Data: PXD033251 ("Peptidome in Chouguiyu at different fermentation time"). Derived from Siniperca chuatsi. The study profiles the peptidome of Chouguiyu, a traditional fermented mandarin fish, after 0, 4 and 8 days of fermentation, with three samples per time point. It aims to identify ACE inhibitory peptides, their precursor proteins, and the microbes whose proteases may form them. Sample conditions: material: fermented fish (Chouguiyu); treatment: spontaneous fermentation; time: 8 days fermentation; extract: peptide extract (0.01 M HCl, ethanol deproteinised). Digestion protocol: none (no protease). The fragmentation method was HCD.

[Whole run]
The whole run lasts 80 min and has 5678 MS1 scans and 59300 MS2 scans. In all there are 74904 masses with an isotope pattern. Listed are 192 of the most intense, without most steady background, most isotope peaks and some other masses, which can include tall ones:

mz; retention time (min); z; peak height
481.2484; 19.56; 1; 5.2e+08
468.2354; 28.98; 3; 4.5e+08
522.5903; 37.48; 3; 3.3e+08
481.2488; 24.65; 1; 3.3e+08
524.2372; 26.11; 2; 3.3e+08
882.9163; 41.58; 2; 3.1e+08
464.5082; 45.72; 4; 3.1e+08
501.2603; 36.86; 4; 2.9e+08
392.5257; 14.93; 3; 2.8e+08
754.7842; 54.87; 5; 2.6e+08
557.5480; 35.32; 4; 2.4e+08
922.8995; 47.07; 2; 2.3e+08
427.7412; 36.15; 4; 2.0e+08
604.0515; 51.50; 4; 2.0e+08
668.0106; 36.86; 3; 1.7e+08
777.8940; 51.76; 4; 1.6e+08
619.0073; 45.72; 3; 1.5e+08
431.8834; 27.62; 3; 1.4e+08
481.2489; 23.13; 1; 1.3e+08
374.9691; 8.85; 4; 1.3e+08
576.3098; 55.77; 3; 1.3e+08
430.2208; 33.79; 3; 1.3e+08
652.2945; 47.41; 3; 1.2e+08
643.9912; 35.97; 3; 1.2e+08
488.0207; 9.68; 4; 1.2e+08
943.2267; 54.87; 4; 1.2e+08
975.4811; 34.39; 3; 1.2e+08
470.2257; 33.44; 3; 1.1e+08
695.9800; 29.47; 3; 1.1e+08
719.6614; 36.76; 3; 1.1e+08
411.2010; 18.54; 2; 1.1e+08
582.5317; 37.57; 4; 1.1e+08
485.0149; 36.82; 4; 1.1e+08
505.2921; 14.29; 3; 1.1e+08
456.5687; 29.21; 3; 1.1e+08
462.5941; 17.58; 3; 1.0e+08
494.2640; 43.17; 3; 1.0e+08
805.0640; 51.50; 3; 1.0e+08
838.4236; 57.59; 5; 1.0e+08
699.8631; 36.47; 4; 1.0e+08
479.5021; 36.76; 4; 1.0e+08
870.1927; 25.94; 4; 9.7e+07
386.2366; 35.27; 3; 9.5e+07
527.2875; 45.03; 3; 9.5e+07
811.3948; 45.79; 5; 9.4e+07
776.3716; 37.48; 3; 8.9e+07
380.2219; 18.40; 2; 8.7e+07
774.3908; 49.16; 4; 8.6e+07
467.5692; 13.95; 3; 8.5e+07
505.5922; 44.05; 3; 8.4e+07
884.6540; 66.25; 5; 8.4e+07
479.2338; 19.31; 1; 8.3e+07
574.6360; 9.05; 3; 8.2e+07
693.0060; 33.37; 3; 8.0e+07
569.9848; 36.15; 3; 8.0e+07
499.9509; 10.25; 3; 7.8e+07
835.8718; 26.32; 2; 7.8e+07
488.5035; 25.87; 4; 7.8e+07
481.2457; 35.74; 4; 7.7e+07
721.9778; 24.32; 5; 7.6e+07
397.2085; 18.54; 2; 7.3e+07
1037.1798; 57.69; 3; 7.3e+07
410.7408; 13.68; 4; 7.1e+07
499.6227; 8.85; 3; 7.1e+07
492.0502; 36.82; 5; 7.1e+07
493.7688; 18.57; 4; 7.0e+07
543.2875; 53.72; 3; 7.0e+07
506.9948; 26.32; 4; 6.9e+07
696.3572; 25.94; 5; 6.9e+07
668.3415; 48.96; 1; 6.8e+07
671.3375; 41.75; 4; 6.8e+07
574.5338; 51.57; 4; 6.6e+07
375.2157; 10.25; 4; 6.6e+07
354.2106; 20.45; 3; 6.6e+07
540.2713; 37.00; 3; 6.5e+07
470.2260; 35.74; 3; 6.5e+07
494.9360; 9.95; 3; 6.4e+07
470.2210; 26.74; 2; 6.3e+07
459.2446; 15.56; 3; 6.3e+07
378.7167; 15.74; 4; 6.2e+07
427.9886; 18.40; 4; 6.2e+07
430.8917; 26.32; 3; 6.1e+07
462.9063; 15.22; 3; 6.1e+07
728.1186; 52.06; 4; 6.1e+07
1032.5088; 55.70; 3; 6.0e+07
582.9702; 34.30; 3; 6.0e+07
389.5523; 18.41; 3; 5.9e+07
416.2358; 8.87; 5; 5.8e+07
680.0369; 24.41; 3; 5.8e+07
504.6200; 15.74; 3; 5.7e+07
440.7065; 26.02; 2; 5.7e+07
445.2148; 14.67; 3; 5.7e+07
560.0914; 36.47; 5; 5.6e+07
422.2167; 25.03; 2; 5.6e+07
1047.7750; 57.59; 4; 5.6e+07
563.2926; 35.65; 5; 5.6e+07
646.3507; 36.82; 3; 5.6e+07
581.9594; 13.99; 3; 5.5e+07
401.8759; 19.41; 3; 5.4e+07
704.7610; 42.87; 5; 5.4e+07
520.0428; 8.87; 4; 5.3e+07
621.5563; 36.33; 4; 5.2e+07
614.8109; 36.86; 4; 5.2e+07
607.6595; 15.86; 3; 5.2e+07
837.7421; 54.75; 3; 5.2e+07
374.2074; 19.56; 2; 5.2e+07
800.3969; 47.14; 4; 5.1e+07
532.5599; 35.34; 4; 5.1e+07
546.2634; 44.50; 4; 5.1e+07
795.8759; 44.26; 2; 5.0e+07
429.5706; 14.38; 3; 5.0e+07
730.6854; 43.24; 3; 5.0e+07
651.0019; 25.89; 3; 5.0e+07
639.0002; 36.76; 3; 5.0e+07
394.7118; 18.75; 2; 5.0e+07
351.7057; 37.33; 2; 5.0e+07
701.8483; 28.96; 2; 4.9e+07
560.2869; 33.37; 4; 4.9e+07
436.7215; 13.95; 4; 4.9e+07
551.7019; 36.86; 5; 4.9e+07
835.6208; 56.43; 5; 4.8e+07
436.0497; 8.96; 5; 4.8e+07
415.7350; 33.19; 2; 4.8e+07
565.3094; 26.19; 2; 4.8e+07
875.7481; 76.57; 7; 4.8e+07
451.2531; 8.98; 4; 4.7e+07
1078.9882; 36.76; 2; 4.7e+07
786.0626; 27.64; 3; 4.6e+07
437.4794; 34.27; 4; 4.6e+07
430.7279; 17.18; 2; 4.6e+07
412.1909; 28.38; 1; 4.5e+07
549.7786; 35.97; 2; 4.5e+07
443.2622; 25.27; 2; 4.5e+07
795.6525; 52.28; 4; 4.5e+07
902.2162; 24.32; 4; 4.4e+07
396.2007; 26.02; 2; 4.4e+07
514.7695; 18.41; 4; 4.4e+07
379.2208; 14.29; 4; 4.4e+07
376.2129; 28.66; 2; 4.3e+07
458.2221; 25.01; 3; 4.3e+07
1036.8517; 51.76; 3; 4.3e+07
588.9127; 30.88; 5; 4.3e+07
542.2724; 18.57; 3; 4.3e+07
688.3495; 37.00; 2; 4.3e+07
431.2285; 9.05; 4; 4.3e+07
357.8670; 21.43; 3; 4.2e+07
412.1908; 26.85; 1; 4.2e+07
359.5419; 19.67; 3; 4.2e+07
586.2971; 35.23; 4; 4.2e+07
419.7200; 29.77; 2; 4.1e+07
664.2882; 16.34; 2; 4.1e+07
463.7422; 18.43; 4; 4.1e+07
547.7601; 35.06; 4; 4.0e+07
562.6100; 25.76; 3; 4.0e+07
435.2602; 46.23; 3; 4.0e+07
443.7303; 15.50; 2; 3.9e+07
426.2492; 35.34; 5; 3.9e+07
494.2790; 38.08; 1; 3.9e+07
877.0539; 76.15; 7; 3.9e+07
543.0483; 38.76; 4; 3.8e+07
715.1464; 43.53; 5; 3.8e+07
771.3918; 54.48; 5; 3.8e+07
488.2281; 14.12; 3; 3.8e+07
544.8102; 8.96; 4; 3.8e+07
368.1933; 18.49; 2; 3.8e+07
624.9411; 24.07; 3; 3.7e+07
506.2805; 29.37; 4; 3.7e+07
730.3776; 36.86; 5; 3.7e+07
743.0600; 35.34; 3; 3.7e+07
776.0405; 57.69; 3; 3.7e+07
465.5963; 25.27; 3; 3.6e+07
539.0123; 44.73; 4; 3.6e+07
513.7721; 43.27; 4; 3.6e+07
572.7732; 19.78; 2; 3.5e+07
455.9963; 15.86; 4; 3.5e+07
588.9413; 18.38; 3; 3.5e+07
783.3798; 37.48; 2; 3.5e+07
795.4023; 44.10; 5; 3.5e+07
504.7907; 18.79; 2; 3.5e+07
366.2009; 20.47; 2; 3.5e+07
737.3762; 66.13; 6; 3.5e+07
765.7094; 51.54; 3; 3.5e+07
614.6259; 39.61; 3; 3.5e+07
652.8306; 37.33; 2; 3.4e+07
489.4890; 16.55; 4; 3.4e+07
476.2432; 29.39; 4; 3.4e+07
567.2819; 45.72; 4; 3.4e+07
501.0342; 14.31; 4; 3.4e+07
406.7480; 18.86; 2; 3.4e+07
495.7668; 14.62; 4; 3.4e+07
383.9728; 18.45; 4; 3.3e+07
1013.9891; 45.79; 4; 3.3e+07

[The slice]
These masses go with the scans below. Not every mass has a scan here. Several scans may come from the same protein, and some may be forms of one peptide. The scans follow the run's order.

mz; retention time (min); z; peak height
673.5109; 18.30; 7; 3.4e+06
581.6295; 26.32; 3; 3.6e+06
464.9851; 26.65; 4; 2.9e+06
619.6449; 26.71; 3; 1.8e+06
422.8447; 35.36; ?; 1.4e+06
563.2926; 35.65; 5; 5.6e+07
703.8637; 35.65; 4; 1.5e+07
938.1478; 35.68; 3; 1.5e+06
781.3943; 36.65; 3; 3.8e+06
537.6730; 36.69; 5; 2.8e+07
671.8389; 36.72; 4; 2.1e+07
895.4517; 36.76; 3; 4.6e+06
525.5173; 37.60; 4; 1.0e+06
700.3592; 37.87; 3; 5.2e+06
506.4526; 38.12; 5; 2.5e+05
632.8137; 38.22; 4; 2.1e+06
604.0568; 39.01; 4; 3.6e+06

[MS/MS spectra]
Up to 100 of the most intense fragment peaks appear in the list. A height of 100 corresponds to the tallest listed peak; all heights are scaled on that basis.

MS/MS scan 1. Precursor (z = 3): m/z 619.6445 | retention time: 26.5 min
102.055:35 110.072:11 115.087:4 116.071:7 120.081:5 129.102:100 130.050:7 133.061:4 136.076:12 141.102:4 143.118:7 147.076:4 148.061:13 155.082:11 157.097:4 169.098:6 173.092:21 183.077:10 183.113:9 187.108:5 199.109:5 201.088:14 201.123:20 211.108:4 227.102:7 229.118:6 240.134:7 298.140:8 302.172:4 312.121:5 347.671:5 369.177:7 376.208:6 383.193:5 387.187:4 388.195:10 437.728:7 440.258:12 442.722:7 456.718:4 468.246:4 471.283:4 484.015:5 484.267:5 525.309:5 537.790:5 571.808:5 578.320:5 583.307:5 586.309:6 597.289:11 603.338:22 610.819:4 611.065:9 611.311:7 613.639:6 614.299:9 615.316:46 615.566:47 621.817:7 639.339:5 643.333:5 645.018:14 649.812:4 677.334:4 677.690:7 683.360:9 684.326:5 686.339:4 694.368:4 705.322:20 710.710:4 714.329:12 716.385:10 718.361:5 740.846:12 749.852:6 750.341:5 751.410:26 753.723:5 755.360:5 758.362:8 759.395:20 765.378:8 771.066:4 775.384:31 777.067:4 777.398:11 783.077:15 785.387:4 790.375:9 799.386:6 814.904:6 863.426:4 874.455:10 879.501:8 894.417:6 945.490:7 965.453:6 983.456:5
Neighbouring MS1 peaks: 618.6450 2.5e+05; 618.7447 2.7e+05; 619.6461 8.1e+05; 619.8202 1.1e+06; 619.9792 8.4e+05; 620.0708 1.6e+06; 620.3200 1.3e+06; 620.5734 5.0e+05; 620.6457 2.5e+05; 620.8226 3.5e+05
Ions assigned:
133.061 y1
603.338 y4
302.172 y4^2
718.361 y5
775.384 y6
388.195 y6^2
874.455 y7
437.728 y7^2
945.490 y8
621.817 y11^2
686.339 y12^2
814.904 y14^2
229.118 b2
456.718 b8^2
983.456 b9
586.309 y4-NH3
758.362 y6-NH3
677.334 y12-H2O^2
211.108 b2-H2O
468.246 b4-H2O
597.289 b5-H2O
347.671 b6-H2O^2
765.378 b7-H2O
383.193 b7-H2O^2
894.417 b8-H2O
965.453 b9-H2O
790.375 b14-NH3^2
102.055 a1
201.123 a2
613.639 precursor-H2O^3
298.140 internal-EPA
369.177 internal-PAEA
387.187 internal-KEE
471.283 internal-WRK
Putative IDs:
1. EVKEEPAEAVGDWRKN | confident

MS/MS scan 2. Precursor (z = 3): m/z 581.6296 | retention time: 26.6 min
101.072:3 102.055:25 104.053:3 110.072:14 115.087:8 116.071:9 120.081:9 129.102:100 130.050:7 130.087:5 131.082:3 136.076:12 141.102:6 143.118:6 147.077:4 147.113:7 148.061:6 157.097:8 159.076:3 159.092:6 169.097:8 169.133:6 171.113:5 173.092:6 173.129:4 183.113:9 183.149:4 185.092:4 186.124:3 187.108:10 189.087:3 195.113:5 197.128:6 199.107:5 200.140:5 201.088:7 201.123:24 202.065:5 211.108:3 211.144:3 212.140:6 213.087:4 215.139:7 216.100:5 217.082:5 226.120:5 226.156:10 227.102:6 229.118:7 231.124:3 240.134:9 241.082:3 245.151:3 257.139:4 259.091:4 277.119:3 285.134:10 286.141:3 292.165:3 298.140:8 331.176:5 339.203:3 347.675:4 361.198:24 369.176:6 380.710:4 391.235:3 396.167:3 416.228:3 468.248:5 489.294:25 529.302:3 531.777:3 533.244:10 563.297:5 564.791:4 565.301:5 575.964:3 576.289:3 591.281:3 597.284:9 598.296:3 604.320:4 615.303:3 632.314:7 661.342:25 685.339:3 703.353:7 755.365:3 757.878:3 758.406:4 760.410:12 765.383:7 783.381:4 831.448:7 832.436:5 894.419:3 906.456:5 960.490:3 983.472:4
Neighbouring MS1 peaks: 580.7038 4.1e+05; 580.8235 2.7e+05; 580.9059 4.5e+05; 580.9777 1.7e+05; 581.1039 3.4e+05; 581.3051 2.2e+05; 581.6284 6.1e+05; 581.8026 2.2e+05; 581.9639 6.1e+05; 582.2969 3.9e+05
Against scan 1, this peptide measures about 114.04 Da lighter. Shared peaks include scan 1's b2 and b9. Shifted by that mass, divided by the ion's charge: scan 1's y4 to 489.294 (y3 here), y4^2 to 245.151 (y3^2 here), y5 to 604.320 (y4 here), y6 to 661.342 (y5 here), y6^2 to 331.176 (y5^2 here).
Ions assigned:
147.113 y1
489.294 y3
245.151 y3^2
604.320 y4
661.342 y5
331.176 y5^2
760.410 y6
380.710 y6^2
831.448 y7
416.228 y7^2
960.490 y8
564.791 y10^2
757.878 y13^2
229.118 b2
615.303 b5
983.472 b9
129.102 y1-H2O
130.087 y1-NH3
211.108 b2-H2O
339.203 b3-H2O
468.248 b4-H2O
597.284 b5-H2O
347.675 b6-H2O^2
765.383 b7-H2O
894.419 b8-H2O
102.055 a1
201.123 a2
298.140 internal-EPA
369.176 internal-PAEA
159.092 Imm-W
Putative IDs:
1. EVKEEPAEAVGDWRK | confident

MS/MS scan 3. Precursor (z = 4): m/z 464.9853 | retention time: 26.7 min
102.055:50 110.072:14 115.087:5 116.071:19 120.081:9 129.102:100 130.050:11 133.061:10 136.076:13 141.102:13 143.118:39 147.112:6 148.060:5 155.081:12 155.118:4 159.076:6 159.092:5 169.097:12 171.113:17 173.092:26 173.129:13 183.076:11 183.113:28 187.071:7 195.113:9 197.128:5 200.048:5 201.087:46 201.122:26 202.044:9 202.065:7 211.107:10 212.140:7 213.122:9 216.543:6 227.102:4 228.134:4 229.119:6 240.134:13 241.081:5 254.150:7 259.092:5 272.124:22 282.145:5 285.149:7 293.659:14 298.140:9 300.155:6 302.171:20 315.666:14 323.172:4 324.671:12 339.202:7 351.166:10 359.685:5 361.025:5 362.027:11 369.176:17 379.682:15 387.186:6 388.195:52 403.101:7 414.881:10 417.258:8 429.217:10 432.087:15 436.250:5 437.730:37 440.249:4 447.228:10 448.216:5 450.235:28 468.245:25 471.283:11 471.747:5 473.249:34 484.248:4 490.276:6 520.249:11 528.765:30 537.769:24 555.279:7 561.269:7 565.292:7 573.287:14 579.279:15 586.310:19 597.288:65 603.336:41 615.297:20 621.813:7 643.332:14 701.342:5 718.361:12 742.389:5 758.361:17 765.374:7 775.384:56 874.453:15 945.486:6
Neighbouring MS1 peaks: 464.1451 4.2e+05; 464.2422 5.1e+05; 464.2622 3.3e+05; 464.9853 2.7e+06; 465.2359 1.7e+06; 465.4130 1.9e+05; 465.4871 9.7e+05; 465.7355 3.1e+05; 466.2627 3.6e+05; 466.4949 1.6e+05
The same neutral mass as scan 1, at another charge and at about the same time. The peaks in common include that scan's y4^2, y5, y6, y6^2, y7, y7^2, y8 and y11^2.
Ions assigned:
133.061 y1
417.258 y3
603.336 y4
302.171 y4^2
718.361 y5
359.685 y5^2
775.384 y6
388.195 y6^2
874.453 y7
437.730 y7^2
945.486 y8
473.249 y8^2
537.769 y9^2
573.287 y10^2
621.813 y11^2
414.881 y11^3
229.119 b2
615.297 b5
586.310 y4-NH3
293.659 y4-NH3^2
701.342 y5-NH3
758.361 y6-NH3
379.682 y6-NH3^2
429.217 y7-NH3^2
528.765 y9-H2O^2
211.107 b2-H2O
339.202 b3-H2O
468.245 b4-H2O
597.288 b5-H2O
765.374 b7-H2O
102.055 a1
201.122 a2
141.102 internal-PA-CO
143.118 internal-AV-CO
169.097 internal-PA
171.113 internal-AV
173.092 internal-AE-CO
183.076 internal-AE-H2O
201.087 internal-AE
227.102 internal-EP
228.134 internal-AVG
241.081 internal-EE-H2O
259.092 internal-EE
272.124 internal-AEA
282.145 internal-EAV-H2O
298.140 internal-EPA
300.155 internal-EAV
369.176 internal-PAEA
387.186 internal-KEE
471.283 internal-WRK
159.092 Imm-W
Putative IDs:
1. EVKEEPAEAVGDWRKN | confident

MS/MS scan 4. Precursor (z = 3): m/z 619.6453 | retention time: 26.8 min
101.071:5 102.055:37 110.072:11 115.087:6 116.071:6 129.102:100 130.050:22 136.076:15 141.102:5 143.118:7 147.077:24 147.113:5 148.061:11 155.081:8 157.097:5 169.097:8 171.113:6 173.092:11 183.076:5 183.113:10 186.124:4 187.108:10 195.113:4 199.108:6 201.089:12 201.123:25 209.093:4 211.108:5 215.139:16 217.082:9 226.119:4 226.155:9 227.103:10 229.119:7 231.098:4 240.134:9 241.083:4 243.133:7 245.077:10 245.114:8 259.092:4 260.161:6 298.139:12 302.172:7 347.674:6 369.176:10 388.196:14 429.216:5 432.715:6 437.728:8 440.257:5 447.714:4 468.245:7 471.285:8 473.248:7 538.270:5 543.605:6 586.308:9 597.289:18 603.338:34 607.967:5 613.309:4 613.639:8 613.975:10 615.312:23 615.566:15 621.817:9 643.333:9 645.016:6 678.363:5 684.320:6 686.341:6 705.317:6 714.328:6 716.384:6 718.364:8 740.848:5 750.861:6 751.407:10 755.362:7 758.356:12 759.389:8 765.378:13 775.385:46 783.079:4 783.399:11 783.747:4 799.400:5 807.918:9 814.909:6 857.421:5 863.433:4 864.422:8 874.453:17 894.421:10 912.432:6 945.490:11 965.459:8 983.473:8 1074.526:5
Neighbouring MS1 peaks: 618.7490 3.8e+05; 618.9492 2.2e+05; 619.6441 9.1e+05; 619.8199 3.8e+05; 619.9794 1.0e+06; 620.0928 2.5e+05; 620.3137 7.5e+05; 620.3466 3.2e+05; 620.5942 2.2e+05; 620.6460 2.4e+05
Same neutral mass as scan 3, at another charge and at about the same time. Shared peaks include that scan's y5, y6, y6^2, y7, y7^2, y8, y8^2 and y11^2.
Ions assigned:
603.338 y4
302.172 y4^2
718.364 y5
775.385 y6
388.196 y6^2
874.453 y7
437.728 y7^2
945.490 y8
473.248 y8^2
1074.526 y9
621.817 y11^2
686.341 y12^2
750.861 y13^2
814.909 y14^2
543.605 y14^3
229.119 b2
912.432 b8
983.473 b9
586.308 y4-NH3
758.356 y6-NH3
857.421 y7-NH3
429.216 y7-NH3^2
613.309 y11-NH3^2
211.108 b2-H2O
468.245 b4-H2O
597.289 b5-H2O
347.674 b6-H2O^2
765.378 b7-H2O
894.421 b8-H2O
447.714 b8-H2O^2
965.459 b9-H2O
102.055 a1
201.123 a2
613.639 precursor-H2O^3
613.975 precursor-NH3^3
298.139 internal-EPA
369.176 internal-PAEA
471.285 internal-WRK
Putative IDs:
1. EVKEEPAEAVGDWRKN | confident

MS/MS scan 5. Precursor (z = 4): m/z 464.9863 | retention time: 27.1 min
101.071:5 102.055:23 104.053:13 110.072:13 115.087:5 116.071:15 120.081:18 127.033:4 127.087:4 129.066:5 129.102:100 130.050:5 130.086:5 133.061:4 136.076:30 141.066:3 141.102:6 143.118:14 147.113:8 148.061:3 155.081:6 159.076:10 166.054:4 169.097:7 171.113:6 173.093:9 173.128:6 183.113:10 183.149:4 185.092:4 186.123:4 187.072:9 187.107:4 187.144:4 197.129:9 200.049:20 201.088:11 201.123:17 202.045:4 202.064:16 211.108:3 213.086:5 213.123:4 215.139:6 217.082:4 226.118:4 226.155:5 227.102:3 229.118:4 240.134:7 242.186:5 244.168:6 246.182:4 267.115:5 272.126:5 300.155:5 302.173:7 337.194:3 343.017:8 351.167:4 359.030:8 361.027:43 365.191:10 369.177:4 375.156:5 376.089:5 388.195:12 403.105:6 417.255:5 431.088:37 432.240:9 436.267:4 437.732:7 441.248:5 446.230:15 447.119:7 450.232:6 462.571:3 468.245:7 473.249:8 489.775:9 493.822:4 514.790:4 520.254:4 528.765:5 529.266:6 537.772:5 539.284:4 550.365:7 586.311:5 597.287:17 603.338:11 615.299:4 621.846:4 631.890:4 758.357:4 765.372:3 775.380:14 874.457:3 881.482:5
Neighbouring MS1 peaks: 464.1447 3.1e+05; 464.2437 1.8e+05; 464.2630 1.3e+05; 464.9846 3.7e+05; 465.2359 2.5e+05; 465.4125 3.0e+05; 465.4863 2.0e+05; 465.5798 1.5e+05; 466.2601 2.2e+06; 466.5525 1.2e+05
Same neutral mass as scan 4, in a different charge state and at about the same time. The peaks in common include that scan's b2, y4, y4^2, y6, y6^2, y7, y7^2 and y8^2.
Ions assigned:
133.061 y1
417.255 y3
603.338 y4
302.173 y4^2
775.380 y6
388.195 y6^2
874.457 y7
437.732 y7^2
473.249 y8^2
537.772 y9^2
229.118 b2
615.299 b5
586.311 y4-NH3
351.167 y5-NH3^2
758.357 y6-NH3
528.765 y9-H2O^2
529.266 y9-NH3^2
211.108 b2-H2O
468.245 b4-H2O
597.287 b5-H2O
765.372 b7-H2O
102.055 a1
201.123 a2
272.126 internal-AEA
300.155 internal-EAV
369.177 internal-PAEA
Putative IDs:
1. EVKEEPAEAVGDWRKN | confident

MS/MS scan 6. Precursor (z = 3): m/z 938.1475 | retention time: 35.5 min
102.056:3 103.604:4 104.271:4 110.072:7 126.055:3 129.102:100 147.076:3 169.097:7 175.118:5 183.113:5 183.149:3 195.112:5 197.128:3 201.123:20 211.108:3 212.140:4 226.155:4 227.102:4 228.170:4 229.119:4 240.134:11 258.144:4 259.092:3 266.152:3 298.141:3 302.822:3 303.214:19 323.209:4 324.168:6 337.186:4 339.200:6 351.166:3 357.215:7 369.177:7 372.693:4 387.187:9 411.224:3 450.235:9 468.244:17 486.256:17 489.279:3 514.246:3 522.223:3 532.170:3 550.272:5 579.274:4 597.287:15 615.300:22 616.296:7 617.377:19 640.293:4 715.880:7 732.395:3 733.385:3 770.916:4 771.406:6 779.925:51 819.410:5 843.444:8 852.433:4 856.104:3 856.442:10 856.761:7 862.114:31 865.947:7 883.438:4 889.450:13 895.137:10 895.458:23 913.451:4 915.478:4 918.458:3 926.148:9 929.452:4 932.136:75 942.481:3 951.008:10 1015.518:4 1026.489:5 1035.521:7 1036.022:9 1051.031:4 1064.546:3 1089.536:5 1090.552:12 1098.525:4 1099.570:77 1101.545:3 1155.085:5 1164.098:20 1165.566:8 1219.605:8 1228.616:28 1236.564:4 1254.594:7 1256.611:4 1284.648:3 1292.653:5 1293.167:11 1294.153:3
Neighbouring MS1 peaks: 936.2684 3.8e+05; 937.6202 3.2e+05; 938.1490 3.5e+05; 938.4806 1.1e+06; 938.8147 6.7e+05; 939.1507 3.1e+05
Compared with scan 5, this peptide measures about 955.50 Da heavier. Recurring here: that scan's b2 and b5. Shifted by that mass, divided by the ion's charge: that scan's y4^2 to 779.925 (y12^2 here), y6^2 to 865.947 (y14^2 here), y7^2 to 915.478 (y15^2 here), y8^2 to 951.008 (y16^2 here), y9^2 to 1015.518 (y17^2 here).
Ions assigned:
303.214 y2
489.279 y4
617.377 y5
732.395 y6
779.925 y12^2
865.947 y14^2
915.478 y15^2
951.008 y16^2
1015.518 y17^2
1051.031 y18^2
1099.570 y19^2
1164.098 y20^2
1228.616 y21^2
819.410 y21^3
1292.653 y22^2
862.114 y22^3
895.137 y23^3
229.119 b2
357.215 b3
486.256 b4
615.300 b5
1254.594 b12
1098.525 b19^2
129.102 y1-H2O
843.444 y7-H2O
770.916 y12-H2O^2
771.406 y12-NH3^2
942.481 y16-NH3^2
1090.552 y19-H2O^2
1155.085 y20-H2O^2
1219.605 y21-H2O^2
211.108 b2-H2O
339.200 b3-H2O
468.244 b4-H2O
597.287 b5-H2O
1064.546 b10-H2O
1236.564 b12-H2O
1089.536 b19-H2O^2
102.056 a1
201.123 a2
932.136 precursor-H2O^3
169.097 internal-PA
227.102 internal-EP
228.170 internal-VK
240.134 internal-KE-H2O
258.144 internal-KE
259.092 internal-EE
298.141 internal-EPA
369.177 internal-PAEA
387.187 internal-KEE
Putative IDs:
1. EVKEEPAEAVGDWRKNIEDKADRK | confident

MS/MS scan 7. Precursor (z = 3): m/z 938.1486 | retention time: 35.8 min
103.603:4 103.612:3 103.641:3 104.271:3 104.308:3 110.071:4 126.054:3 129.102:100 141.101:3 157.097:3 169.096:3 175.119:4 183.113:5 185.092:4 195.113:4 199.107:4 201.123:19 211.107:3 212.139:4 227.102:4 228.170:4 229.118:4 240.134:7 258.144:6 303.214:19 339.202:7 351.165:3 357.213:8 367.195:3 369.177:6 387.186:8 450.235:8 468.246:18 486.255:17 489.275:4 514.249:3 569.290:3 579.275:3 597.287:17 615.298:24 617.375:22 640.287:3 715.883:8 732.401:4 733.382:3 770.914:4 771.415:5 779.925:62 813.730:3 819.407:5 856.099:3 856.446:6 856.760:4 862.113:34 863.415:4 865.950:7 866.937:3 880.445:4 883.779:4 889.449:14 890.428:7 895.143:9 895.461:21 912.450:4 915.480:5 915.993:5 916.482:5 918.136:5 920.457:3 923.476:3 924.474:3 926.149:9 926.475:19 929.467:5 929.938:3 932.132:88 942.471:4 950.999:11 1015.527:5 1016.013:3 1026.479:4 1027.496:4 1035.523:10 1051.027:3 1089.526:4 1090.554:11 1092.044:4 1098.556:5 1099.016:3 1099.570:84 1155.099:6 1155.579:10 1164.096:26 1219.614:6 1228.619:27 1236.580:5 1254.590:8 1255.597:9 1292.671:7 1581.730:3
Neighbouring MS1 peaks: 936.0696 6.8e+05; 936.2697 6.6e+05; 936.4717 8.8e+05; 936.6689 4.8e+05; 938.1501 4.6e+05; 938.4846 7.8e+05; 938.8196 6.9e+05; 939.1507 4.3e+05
The same precursor as scan 6 and at about the same time. The peaks in common include that scan's y17^2, y18^2, y19^2, y20^2, y21^2, y21^3, y22^2 and y22^3.
Ions assigned:
303.214 y2
489.275 y4
617.375 y5
732.401 y6
779.925 y12^2
865.950 y14^2
915.480 y15^2
950.999 y16^2
1015.527 y17^2
1051.027 y18^2
1099.570 y19^2
1164.096 y20^2
1228.619 y21^2
819.407 y21^3
1292.671 y22^2
862.113 y22^3
229.118 b2
357.213 b3
486.255 b4
615.298 b5
1254.590 b12
1255.597 b22^2
129.102 y1-H2O
770.914 y12-H2O^2
771.415 y12-NH3^2
942.471 y16-NH3^2
1090.554 y19-H2O^2
1155.099 y20-H2O^2
1155.579 y20-NH3^2
1219.614 y21-H2O^2
211.107 b2-H2O
339.202 b3-H2O
468.246 b4-H2O
597.287 b5-H2O
1236.580 b12-H2O
1089.526 b19-H2O^2
201.123 a2
932.132 precursor-H2O^3
141.101 internal-PA-CO
157.097 internal-VG
169.096 internal-PA
199.107 internal-EP-CO
227.102 internal-EP
228.170 internal-VK
240.134 internal-KE-H2O
258.144 internal-KE
369.177 internal-PAEA
387.186 internal-KEE
Putative IDs:
1. EVKEEPAEAVGDWRKNIEDKADRK | confident

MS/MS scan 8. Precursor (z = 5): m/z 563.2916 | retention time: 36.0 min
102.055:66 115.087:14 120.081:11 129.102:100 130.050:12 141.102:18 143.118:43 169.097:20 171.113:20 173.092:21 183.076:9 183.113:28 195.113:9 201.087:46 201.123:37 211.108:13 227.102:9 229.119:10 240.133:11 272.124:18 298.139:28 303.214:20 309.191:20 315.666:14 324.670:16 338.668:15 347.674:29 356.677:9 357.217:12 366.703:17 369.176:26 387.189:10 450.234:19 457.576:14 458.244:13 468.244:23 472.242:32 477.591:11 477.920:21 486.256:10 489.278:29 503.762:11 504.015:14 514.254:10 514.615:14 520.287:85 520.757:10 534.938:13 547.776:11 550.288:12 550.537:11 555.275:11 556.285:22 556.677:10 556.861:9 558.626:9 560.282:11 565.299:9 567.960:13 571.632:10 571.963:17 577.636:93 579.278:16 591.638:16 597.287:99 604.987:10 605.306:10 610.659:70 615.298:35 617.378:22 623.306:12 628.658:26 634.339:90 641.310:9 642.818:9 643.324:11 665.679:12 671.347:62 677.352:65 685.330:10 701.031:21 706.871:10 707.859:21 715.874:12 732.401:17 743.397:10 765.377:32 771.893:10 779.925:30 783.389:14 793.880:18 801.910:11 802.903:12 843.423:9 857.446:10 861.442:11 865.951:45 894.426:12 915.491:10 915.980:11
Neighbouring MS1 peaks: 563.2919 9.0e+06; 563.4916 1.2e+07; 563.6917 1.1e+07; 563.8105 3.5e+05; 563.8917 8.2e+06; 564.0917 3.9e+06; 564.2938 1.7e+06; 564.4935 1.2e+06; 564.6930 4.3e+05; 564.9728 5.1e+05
Same neutral mass as scan 6, at another charge. Recurring here: that scan's b5, y2, y4, y5, y6, y12^2, y14^2 and y15^2.
Ions assigned:
303.214 y2
489.278 y4
617.378 y5
309.191 y5^2
732.401 y6
366.703 y6^2
861.442 y7
779.925 y12^2
520.287 y12^3
558.626 y13^3
865.951 y14^2
577.636 y14^3
915.491 y15^2
610.659 y15^3
634.339 y16^3
677.352 y17^3
701.031 y18^3
229.119 b2
357.217 b3
486.256 b4
615.298 b5
356.677 b6^2
783.389 b7
129.102 y1-H2O
857.446 y14-NH3^2
211.108 b2-H2O
468.244 b4-H2O
597.287 b5-H2O
347.674 b6-H2O^2
765.377 b7-H2O
894.426 b8-H2O
102.055 a1
201.123 a2
141.102 internal-PA-CO
143.118 internal-AV-CO
169.097 internal-PA
171.113 internal-AV
173.092 internal-AE-CO
183.076 internal-AE-H2O
201.087 internal-AE
227.102 internal-EP
272.124 internal-AEA
298.139 internal-EPA
369.176 internal-PAEA
387.189 internal-KEE
Putative IDs:
1. EVKEEPAEAVGDWRKNIEDKADRK | confident

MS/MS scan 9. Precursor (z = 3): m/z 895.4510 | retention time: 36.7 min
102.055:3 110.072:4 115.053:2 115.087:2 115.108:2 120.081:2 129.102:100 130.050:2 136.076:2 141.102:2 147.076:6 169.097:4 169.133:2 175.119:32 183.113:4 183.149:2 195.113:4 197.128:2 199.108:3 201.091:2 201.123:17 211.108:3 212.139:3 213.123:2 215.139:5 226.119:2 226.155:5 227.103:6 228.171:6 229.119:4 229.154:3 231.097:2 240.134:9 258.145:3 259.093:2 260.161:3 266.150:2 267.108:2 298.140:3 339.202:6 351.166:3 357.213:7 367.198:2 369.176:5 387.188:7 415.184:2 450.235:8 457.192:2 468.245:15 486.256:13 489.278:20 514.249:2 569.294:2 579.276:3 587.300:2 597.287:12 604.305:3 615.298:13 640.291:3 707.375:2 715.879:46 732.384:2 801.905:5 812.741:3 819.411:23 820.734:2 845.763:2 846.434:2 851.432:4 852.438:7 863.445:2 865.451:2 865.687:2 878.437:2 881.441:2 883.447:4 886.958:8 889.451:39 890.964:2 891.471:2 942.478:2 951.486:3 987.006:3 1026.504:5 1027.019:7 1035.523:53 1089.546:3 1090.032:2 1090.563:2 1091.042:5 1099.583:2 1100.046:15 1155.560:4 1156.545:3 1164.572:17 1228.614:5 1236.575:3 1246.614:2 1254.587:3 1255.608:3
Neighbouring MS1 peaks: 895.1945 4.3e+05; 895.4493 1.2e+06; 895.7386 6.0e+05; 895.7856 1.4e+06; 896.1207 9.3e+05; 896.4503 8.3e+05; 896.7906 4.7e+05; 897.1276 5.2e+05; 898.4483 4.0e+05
Compared with scan 6, this peptide measures about 128.09 Da lighter. Recurring here: scan 6's b2, b3, b4, b5 and b12. Moved by the same mass, divided by the ion's charge: scan 6's y2 to 175.119 (y1 here), y5 to 489.278 (y4 here), y6 to 604.305 (y5 here), y12^2 to 715.879 (y11^2 here), y14^2 to 801.905 (y13^2 here).
Ions assigned:
175.119 y1
489.278 y4
604.305 y5
846.434 y7
715.879 y11^2
801.905 y13^2
851.432 y14^2
886.958 y15^2
951.486 y16^2
987.006 y17^2
1035.523 y18^2
1100.046 y19^2
1164.572 y20^2
1228.614 y21^2
819.411 y21^3
852.438 y22^3
229.119 b2
357.213 b3
486.256 b4
615.298 b5
1254.587 b12
1255.608 b22^2
878.437 y15-NH3^2
1027.019 y18-NH3^2
1091.042 y19-H2O^2
1155.560 y20-H2O^2
211.108 b2-H2O
339.202 b3-H2O
468.245 b4-H2O
597.287 b5-H2O
1236.575 b12-H2O
1246.614 b22-H2O^2
102.055 a1
201.123 a2
587.300 a5
889.451 precursor-H2O^3
141.102 internal-PA-CO
169.097 internal-PA
199.108 internal-EP-CO
227.103 internal-EP
228.171 internal-VK
231.097 internal-EE-CO
240.134 internal-KE-H2O
258.145 internal-KE
259.093 internal-EE
298.140 internal-EPA
369.176 internal-PAEA
387.188 internal-KEE
Putative IDs:
1. EVKEEPAEAVGDWRKNIEDKADR | confident

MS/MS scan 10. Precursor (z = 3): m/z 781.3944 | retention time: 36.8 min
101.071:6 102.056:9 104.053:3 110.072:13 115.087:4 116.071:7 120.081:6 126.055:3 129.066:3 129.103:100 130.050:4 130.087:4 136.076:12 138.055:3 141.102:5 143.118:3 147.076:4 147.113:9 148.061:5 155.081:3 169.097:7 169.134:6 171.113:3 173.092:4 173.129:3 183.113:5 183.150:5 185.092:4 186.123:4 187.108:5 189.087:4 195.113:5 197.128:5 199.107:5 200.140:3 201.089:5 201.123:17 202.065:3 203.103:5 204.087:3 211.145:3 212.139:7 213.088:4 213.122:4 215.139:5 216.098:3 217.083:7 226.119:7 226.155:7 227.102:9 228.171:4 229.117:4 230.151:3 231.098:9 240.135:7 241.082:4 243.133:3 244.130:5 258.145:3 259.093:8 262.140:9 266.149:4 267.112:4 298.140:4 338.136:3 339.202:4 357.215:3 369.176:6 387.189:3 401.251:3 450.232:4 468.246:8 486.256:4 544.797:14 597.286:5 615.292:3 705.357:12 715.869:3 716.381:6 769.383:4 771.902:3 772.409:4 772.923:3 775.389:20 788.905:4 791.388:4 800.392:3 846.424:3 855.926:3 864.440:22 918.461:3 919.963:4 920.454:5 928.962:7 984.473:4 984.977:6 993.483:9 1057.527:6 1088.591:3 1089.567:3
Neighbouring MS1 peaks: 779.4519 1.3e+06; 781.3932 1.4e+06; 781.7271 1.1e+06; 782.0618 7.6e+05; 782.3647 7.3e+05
Relative to scan 9, the neutral mass is about 342.17 Da lighter. Shared peaks include scan 9's b2, b3, b4 and b5. Moved by the same mass, divided by the ion's charge: scan 9's y4 to 147.113 (y1 here), y5 to 262.140 (y2 here), y11^2 to 544.797 (y8^2 here), y15^2 to 715.869 (y12^2 here), y18^2 to 864.440 (y15^2 here).
Ions assigned:
147.113 y1
262.140 y2
1088.591 y8
544.797 y8^2
715.869 y12^2
864.440 y15^2
928.962 y16^2
993.483 y17^2
1057.527 y18^2
705.357 y18^3
229.117 b2
357.215 b3
486.256 b4
615.292 b5
919.963 b16^2
129.103 y1-H2O
130.087 y1-NH3
244.130 y2-H2O
855.926 y15-NH3^2
920.454 y16-NH3^2
984.473 y17-H2O^2
984.977 y17-NH3^2
339.202 b3-H2O
468.246 b4-H2O
597.286 b5-H2O
102.056 a1
201.123 a2
775.389 precursor-H2O^3
298.140 internal-EPA
369.176 internal-PAEA
387.189 internal-KEE
Putative IDs:
1. EVKEEPAEAVGDWRKNIEDK | fairly confident

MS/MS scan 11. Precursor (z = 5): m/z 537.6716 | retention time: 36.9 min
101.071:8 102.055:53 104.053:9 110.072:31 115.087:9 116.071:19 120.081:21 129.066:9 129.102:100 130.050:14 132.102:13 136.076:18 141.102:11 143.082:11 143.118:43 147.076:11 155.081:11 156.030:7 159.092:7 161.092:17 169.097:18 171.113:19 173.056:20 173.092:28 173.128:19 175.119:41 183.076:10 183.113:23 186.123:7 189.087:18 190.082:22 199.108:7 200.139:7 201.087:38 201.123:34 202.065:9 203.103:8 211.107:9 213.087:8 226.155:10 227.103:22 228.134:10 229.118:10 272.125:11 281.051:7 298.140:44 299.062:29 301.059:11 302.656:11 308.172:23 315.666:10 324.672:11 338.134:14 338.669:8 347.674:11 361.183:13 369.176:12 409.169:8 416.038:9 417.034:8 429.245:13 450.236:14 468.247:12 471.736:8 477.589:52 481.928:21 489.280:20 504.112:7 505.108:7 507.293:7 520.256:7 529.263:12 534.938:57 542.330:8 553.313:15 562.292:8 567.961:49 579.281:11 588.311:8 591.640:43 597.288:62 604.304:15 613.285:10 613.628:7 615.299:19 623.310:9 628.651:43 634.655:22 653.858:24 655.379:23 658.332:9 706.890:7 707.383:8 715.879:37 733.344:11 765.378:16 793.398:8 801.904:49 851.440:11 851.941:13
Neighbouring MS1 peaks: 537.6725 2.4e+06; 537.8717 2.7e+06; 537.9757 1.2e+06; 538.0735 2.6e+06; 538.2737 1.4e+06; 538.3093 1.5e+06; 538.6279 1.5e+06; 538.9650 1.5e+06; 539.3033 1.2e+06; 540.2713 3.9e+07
The same neutral mass as scan 9, in a different charge state and at about the same time. Shared peaks include that scan's b2, b5, y1, y4, y5, y11^2, y13^2 and y14^2.
Ions assigned:
175.119 y1
361.183 y3
489.280 y4
604.304 y5
302.656 y5^2
733.344 y6
715.879 y11^2
477.589 y11^3
801.904 y13^2
534.938 y13^3
851.440 y14^2
567.961 y14^3
591.640 y15^3
634.655 y16^3
658.332 y17^3
229.118 b2
615.299 b5
471.736 y8-H2O^2
793.398 y13-NH3^2
211.107 b2-H2O
468.247 b4-H2O
597.288 b5-H2O
347.674 b6-H2O^2
765.378 b7-H2O
102.055 a1
201.123 a2
228.134 internal-AVG
272.125 internal-AEA
298.140 internal-EPA
369.176 internal-PAEA
159.092 Imm-W
851.941 y14^2 M+1
Putative IDs:
1. EVKEEPAEAVGDWRKNIEDKADR | confident

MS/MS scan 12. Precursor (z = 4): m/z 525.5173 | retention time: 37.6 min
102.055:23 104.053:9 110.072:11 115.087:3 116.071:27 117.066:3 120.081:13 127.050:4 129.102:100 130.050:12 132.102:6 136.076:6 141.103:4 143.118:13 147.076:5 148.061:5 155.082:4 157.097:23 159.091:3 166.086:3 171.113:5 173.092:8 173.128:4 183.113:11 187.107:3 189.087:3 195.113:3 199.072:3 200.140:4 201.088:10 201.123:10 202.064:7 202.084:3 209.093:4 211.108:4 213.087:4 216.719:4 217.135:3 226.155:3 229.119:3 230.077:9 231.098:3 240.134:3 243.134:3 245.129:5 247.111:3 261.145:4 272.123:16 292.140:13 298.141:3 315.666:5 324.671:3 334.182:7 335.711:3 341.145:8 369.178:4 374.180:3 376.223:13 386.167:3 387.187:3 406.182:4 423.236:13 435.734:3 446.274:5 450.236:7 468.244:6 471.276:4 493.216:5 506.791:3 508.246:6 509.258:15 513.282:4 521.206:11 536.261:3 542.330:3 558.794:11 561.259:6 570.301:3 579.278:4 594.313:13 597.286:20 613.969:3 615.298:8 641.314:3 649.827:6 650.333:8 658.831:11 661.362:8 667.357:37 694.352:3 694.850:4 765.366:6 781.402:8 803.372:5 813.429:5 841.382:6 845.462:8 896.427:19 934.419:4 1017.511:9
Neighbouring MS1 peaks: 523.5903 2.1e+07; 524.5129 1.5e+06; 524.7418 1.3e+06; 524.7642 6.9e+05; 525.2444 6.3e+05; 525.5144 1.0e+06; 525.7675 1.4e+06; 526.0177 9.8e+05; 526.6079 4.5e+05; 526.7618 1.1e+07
Compared with scan 5, this peptide measures about 242.12 Da heavier. Recurring here: scan 5's b2 and b5. Shifted by that mass, divided by the ion's charge: scan 5's y4 to 845.462 (y6 here), y4^2 to 423.236 (y6^2 here), y6 to 1017.511 (y8 here), y6^2 to 509.258 (y8^2 here), y7^2 to 558.794 (y9^2 here).
Ions assigned:
148.061 y1
261.145 y2
845.462 y6
423.236 y6^2
1017.511 y8
509.258 y8^2
558.794 y9^2
594.313 y10^2
658.831 y11^2
694.352 y12^2
229.119 b2
615.298 b5
130.050 y1-H2O
243.134 y2-H2O
649.827 y11-H2O^2
211.108 b2-H2O
468.244 b4-H2O
597.286 b5-H2O
102.055 a1
201.123 a2
272.123 internal-AEA
298.141 internal-EPA
369.178 internal-PAEA
387.187 internal-KEE
159.091 Imm-W
650.333 y11-H2O^2 M+1
694.850 y12^2 M+1
Putative IDs:
1. EVKEEPAEAVGDWRKNIE | confident

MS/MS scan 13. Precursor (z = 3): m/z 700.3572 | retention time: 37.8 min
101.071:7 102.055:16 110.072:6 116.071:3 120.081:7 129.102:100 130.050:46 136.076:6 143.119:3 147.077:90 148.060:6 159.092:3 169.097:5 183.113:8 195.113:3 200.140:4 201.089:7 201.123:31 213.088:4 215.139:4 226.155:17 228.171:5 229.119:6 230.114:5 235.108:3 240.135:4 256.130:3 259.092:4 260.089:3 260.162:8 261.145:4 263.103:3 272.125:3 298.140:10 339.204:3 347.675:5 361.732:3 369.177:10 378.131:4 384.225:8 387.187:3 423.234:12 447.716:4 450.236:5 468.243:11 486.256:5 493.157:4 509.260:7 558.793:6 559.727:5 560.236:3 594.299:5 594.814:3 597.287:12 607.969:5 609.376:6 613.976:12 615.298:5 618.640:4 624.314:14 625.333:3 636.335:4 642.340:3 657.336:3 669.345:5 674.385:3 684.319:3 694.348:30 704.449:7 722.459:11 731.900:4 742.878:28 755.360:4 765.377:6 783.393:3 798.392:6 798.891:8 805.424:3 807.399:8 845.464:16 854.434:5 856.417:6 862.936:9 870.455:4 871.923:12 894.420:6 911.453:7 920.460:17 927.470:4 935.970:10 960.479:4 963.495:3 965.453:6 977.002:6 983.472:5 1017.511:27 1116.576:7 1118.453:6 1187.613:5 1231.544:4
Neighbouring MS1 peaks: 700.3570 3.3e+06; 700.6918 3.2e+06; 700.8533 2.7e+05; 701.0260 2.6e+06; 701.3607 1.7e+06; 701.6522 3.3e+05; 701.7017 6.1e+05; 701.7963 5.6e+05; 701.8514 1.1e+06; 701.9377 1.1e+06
Same neutral mass as scan 12, at another charge and at about the same time. Recurring here: that scan's y1, y2, y6, y6^2, y8, y8^2, y9^2 and y12^2.
Ions assigned:
148.060 y1
261.145 y2
845.464 y6
423.234 y6^2
960.479 y7
1017.511 y8
509.260 y8^2
1116.576 y9
558.793 y9^2
1187.613 y10
694.348 y12^2
742.878 y13^2
807.399 y14^2
871.923 y15^2
935.970 y16^2
624.314 y16^3
657.336 y17^3
229.119 b2
486.256 b4
615.298 b5
783.393 b7
983.472 b9
798.891 b14^2
862.936 b15^2
130.050 y1-H2O
798.392 y14-H2O^2
339.204 b3-H2O
468.243 b4-H2O
597.287 b5-H2O
347.675 b6-H2O^2
765.377 b7-H2O
894.420 b8-H2O
447.716 b8-H2O^2
965.453 b9-H2O
911.453 b16-NH3^2
102.055 a1
201.123 a2
169.097 internal-PA
201.089 internal-AE
228.171 internal-VK
259.092 internal-EE
272.125 internal-AEA
298.140 internal-EPA
369.177 internal-PAEA
387.187 internal-KEE
159.092 Imm-W
Putative IDs:
1. EVKEEPAEAVGDWRKNIE | fairly confident

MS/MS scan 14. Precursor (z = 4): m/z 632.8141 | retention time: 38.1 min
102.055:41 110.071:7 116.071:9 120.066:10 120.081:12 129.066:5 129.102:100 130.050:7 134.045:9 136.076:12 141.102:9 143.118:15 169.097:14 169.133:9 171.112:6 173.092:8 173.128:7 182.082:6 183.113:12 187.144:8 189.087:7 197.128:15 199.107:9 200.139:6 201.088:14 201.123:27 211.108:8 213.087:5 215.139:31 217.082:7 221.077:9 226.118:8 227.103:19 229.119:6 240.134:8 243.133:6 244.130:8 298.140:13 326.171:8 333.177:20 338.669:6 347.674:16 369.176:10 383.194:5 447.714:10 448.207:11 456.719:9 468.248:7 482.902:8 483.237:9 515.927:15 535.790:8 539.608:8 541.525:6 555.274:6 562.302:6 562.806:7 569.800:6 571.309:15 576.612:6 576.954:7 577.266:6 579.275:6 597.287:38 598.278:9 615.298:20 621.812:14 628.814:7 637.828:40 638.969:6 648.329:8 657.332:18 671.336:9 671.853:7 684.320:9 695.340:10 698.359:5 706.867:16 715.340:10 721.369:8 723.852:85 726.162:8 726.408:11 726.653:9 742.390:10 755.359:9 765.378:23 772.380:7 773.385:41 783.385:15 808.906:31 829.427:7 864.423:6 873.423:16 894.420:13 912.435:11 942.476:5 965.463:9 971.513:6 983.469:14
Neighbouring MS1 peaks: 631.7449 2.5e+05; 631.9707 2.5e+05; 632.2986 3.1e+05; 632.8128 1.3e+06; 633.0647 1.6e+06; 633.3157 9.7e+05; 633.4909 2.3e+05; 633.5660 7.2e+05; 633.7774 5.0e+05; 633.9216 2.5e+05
Compared with scan 11, this peptide measures about 156.09 Da lighter. Recurring here: that scan's b2 and b5. Shifted by that mass, divided by the ion's charge: that scan's y4 to 333.177 (y3 here), y5 to 448.207 (y4 here), y11^2 to 637.828 (y10^2 here), y13^2 to 723.852 (y12^2 here), y13^3 to 482.902 (y12^3 here).
Ions assigned:
134.045 y1
333.177 y3
448.207 y4
637.828 y10^2
695.340 y11^2
723.852 y12^2
482.902 y12^3
773.385 y13^2
515.927 y13^3
808.906 y14^2
539.608 y14^3
873.423 y15^2
229.119 b2
615.298 b5
783.385 b7
912.435 b8
456.719 b8^2
983.469 b9
715.340 y12-NH3^2
864.423 y15-H2O^2
211.108 b2-H2O
468.248 b4-H2O
597.287 b5-H2O
598.278 b5-NH3
347.674 b6-H2O^2
765.378 b7-H2O
383.194 b7-H2O^2
894.420 b8-H2O
447.714 b8-H2O^2
965.463 b9-H2O
483.237 b9-H2O^2
102.055 a1
201.123 a2
141.102 internal-PA-CO
143.118 internal-AV-CO
169.097 internal-PA
171.112 internal-AV
173.092 internal-AE-CO
199.107 internal-EP-CO
200.139 internal-KA
201.088 internal-AE
215.139 internal-IE-CO
227.103 internal-EP
243.133 internal-IE
244.130 internal-DK
298.140 internal-EPA
369.176 internal-PAEA
Putative IDs:
1. EVKEEPAEAVGDWRKNIEDKAD | confident

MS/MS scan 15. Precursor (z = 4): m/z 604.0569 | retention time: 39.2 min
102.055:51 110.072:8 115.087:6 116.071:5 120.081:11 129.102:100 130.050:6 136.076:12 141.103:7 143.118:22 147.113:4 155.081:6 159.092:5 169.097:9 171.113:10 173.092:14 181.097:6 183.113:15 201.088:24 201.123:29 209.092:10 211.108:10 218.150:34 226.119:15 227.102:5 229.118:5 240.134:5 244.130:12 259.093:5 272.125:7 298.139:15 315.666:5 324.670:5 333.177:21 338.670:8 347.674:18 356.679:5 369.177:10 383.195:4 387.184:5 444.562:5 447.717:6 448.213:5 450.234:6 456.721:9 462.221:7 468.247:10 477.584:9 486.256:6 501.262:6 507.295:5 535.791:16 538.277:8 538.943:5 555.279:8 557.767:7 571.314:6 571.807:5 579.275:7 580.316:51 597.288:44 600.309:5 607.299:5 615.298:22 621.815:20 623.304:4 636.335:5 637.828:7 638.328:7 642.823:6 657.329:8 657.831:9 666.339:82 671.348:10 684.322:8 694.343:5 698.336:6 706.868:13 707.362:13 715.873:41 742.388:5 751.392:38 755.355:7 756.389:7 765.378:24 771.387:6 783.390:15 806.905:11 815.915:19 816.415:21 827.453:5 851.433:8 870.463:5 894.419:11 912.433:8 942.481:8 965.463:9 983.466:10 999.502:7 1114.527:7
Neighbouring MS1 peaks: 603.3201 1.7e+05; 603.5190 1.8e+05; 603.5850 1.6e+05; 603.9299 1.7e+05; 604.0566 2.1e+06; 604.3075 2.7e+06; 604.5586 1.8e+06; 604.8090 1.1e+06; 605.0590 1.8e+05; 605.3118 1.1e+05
Compared with scan 10, this peptide measures about 71.04 Da heavier. Recurring here: that scan's b2, b4 and b5. Shifted by that mass, divided by the ion's charge: scan 10's y1 to 218.150 (y2 here), y2 to 333.177 (y3 here), y8^2 to 580.316 (y9^2 here), y12^2 to 751.392 (y13^2 here).
Ions assigned:
218.150 y2
333.177 y3
462.221 y4
580.316 y9^2
637.828 y10^2
666.339 y11^2
444.562 y11^3
715.873 y12^2
477.584 y12^3
751.392 y13^2
501.262 y13^3
815.915 y14^2
851.433 y15^2
600.309 y16^3
229.118 b2
486.256 b4
615.298 b5
356.679 b6^2
783.390 b7
912.433 b8
456.721 b8^2
983.466 b9
694.343 b18^3
571.314 y9-H2O^2
571.807 y9-NH3^2
657.329 y11-H2O^2
657.831 y11-NH3^2
706.868 y12-H2O^2
707.362 y12-NH3^2
742.388 y13-H2O^2
806.905 y14-H2O^2
211.108 b2-H2O
468.247 b4-H2O
597.288 b5-H2O
347.674 b6-H2O^2
765.378 b7-H2O
383.195 b7-H2O^2
894.419 b8-H2O
447.717 b8-H2O^2
965.463 b9-H2O
102.055 a1
201.123 a2
141.103 internal-PA-CO
143.118 internal-AV-CO
169.097 internal-PA
171.113 internal-AV
173.092 internal-AE-CO
201.088 internal-AE
209.092 internal-EP-H2O
227.102 internal-EP
244.130 internal-DK
259.093 internal-EE
272.125 internal-AEA
298.139 internal-EPA
369.177 internal-PAEA
387.184 internal-KEE
159.092 Imm-W
638.328 y10^2 M+1
816.415 y14^2 M+1
Putative IDs:
1. EVKEEPAEAVGDWRKNIEDKA | confident

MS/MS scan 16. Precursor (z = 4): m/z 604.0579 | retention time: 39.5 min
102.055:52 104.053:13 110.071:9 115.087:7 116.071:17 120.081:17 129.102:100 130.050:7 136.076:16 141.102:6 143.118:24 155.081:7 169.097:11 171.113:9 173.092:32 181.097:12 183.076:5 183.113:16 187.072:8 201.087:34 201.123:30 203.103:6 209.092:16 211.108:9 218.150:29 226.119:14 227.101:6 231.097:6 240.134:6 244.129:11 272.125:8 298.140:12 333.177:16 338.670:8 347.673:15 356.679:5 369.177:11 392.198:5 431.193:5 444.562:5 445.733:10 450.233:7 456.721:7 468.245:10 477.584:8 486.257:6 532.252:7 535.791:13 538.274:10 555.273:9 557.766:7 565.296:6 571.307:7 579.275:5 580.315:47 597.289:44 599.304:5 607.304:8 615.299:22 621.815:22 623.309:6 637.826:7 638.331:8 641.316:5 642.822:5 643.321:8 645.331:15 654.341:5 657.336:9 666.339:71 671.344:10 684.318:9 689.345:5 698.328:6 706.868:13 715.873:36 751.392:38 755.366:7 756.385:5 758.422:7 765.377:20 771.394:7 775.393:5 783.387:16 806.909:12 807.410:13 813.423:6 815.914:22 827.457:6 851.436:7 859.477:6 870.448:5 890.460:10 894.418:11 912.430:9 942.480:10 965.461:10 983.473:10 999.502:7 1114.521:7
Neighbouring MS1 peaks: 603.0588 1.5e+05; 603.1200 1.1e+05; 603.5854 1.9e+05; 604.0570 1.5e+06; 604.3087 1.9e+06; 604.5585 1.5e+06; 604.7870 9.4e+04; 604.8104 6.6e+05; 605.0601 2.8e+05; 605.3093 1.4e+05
The same precursor as scan 15 and at about the same time. Shared peaks include that scan's y10^2, y11^2, y11^3, y12^2, y12^3, y13^2, y14^2 and y15^2.
Ions assigned:
218.150 y2
333.177 y3
689.345 y6
580.315 y9^2
637.826 y10^2
666.339 y11^2
444.562 y11^3
715.873 y12^2
477.584 y12^3
751.392 y13^2
815.914 y14^2
851.436 y15^2
643.321 y17^3
486.257 b4
615.299 b5
356.679 b6^2
783.387 b7
392.198 b7^2
912.430 b8
456.721 b8^2
983.473 b9
775.393 b20^3
571.307 y9-H2O^2
657.336 y11-H2O^2
706.868 y12-H2O^2
806.909 y14-H2O^2
211.108 b2-H2O
468.245 b4-H2O
597.289 b5-H2O
347.673 b6-H2O^2
765.377 b7-H2O
894.418 b8-H2O
965.461 b9-H2O
102.055 a1
201.123 a2
141.102 internal-PA-CO
143.118 internal-AV-CO
169.097 internal-PA
171.113 internal-AV
173.092 internal-AE-CO
183.076 internal-AE-H2O
201.087 internal-AE
209.092 internal-EP-H2O
227.101 internal-EP
244.129 internal-DK
272.125 internal-AEA
298.140 internal-EPA
369.177 internal-PAEA
638.331 y10^2 M+1
807.410 y14-H2O^2 M+1
Putative IDs:
1. EVKEEPAEAVGDWRKNIEDKA | confident

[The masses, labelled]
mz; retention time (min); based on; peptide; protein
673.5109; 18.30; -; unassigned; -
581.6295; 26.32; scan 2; EVKEEPAEAVGDWRK; Troponin I (B9VJM2)
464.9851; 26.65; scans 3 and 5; EVKEEPAEAVGDWRKN; Troponin I (B9VJM2)
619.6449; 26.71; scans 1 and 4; EVKEEPAEAVGDWRKN; Troponin I (B9VJM2)
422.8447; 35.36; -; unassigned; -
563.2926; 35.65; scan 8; EVKEEPAEAVGDWRKNIEDKADRK; Troponin I (B9VJM2)
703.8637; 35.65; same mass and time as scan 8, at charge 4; EVKEEPAEAVGDWRKNIEDKADRK; Troponin I (B9VJM2)
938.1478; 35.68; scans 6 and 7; EVKEEPAEAVGDWRKNIEDKADRK; Troponin I (B9VJM2)
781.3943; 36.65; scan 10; EVKEEPAEAVGDWRKNIEDK; Troponin I (B9VJM2)
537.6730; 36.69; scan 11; EVKEEPAEAVGDWRKNIEDKADR; Troponin I (B9VJM2)
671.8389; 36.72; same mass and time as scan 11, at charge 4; EVKEEPAEAVGDWRKNIEDKADR; Troponin I (B9VJM2)
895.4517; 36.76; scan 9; EVKEEPAEAVGDWRKNIEDKADR; Troponin I (B9VJM2)
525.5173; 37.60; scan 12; EVKEEPAEAVGDWRKNIE; Troponin I (B9VJM2)
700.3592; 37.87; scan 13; EVKEEPAEAVGDWRKNIE; Troponin I (B9VJM2)
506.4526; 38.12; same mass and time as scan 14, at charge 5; EVKEEPAEAVGDWRKNIEDKAD; Troponin I (B9VJM2)
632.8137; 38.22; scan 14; EVKEEPAEAVGDWRKNIEDKAD; Troponin I (B9VJM2)
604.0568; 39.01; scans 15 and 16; EVKEEPAEAVGDWRKNIEDKA; Troponin I (B9VJM2)

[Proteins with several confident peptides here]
- Scans 1, 2, 3, 4, 5, 6, 7, 8, 9, 10, 11, 12, 13, 14, 15 and 16: 8 peptides of Troponin I (B9VJM2, Siniperca chuatsi). These scans cover residues 142-165 of its 171 residues.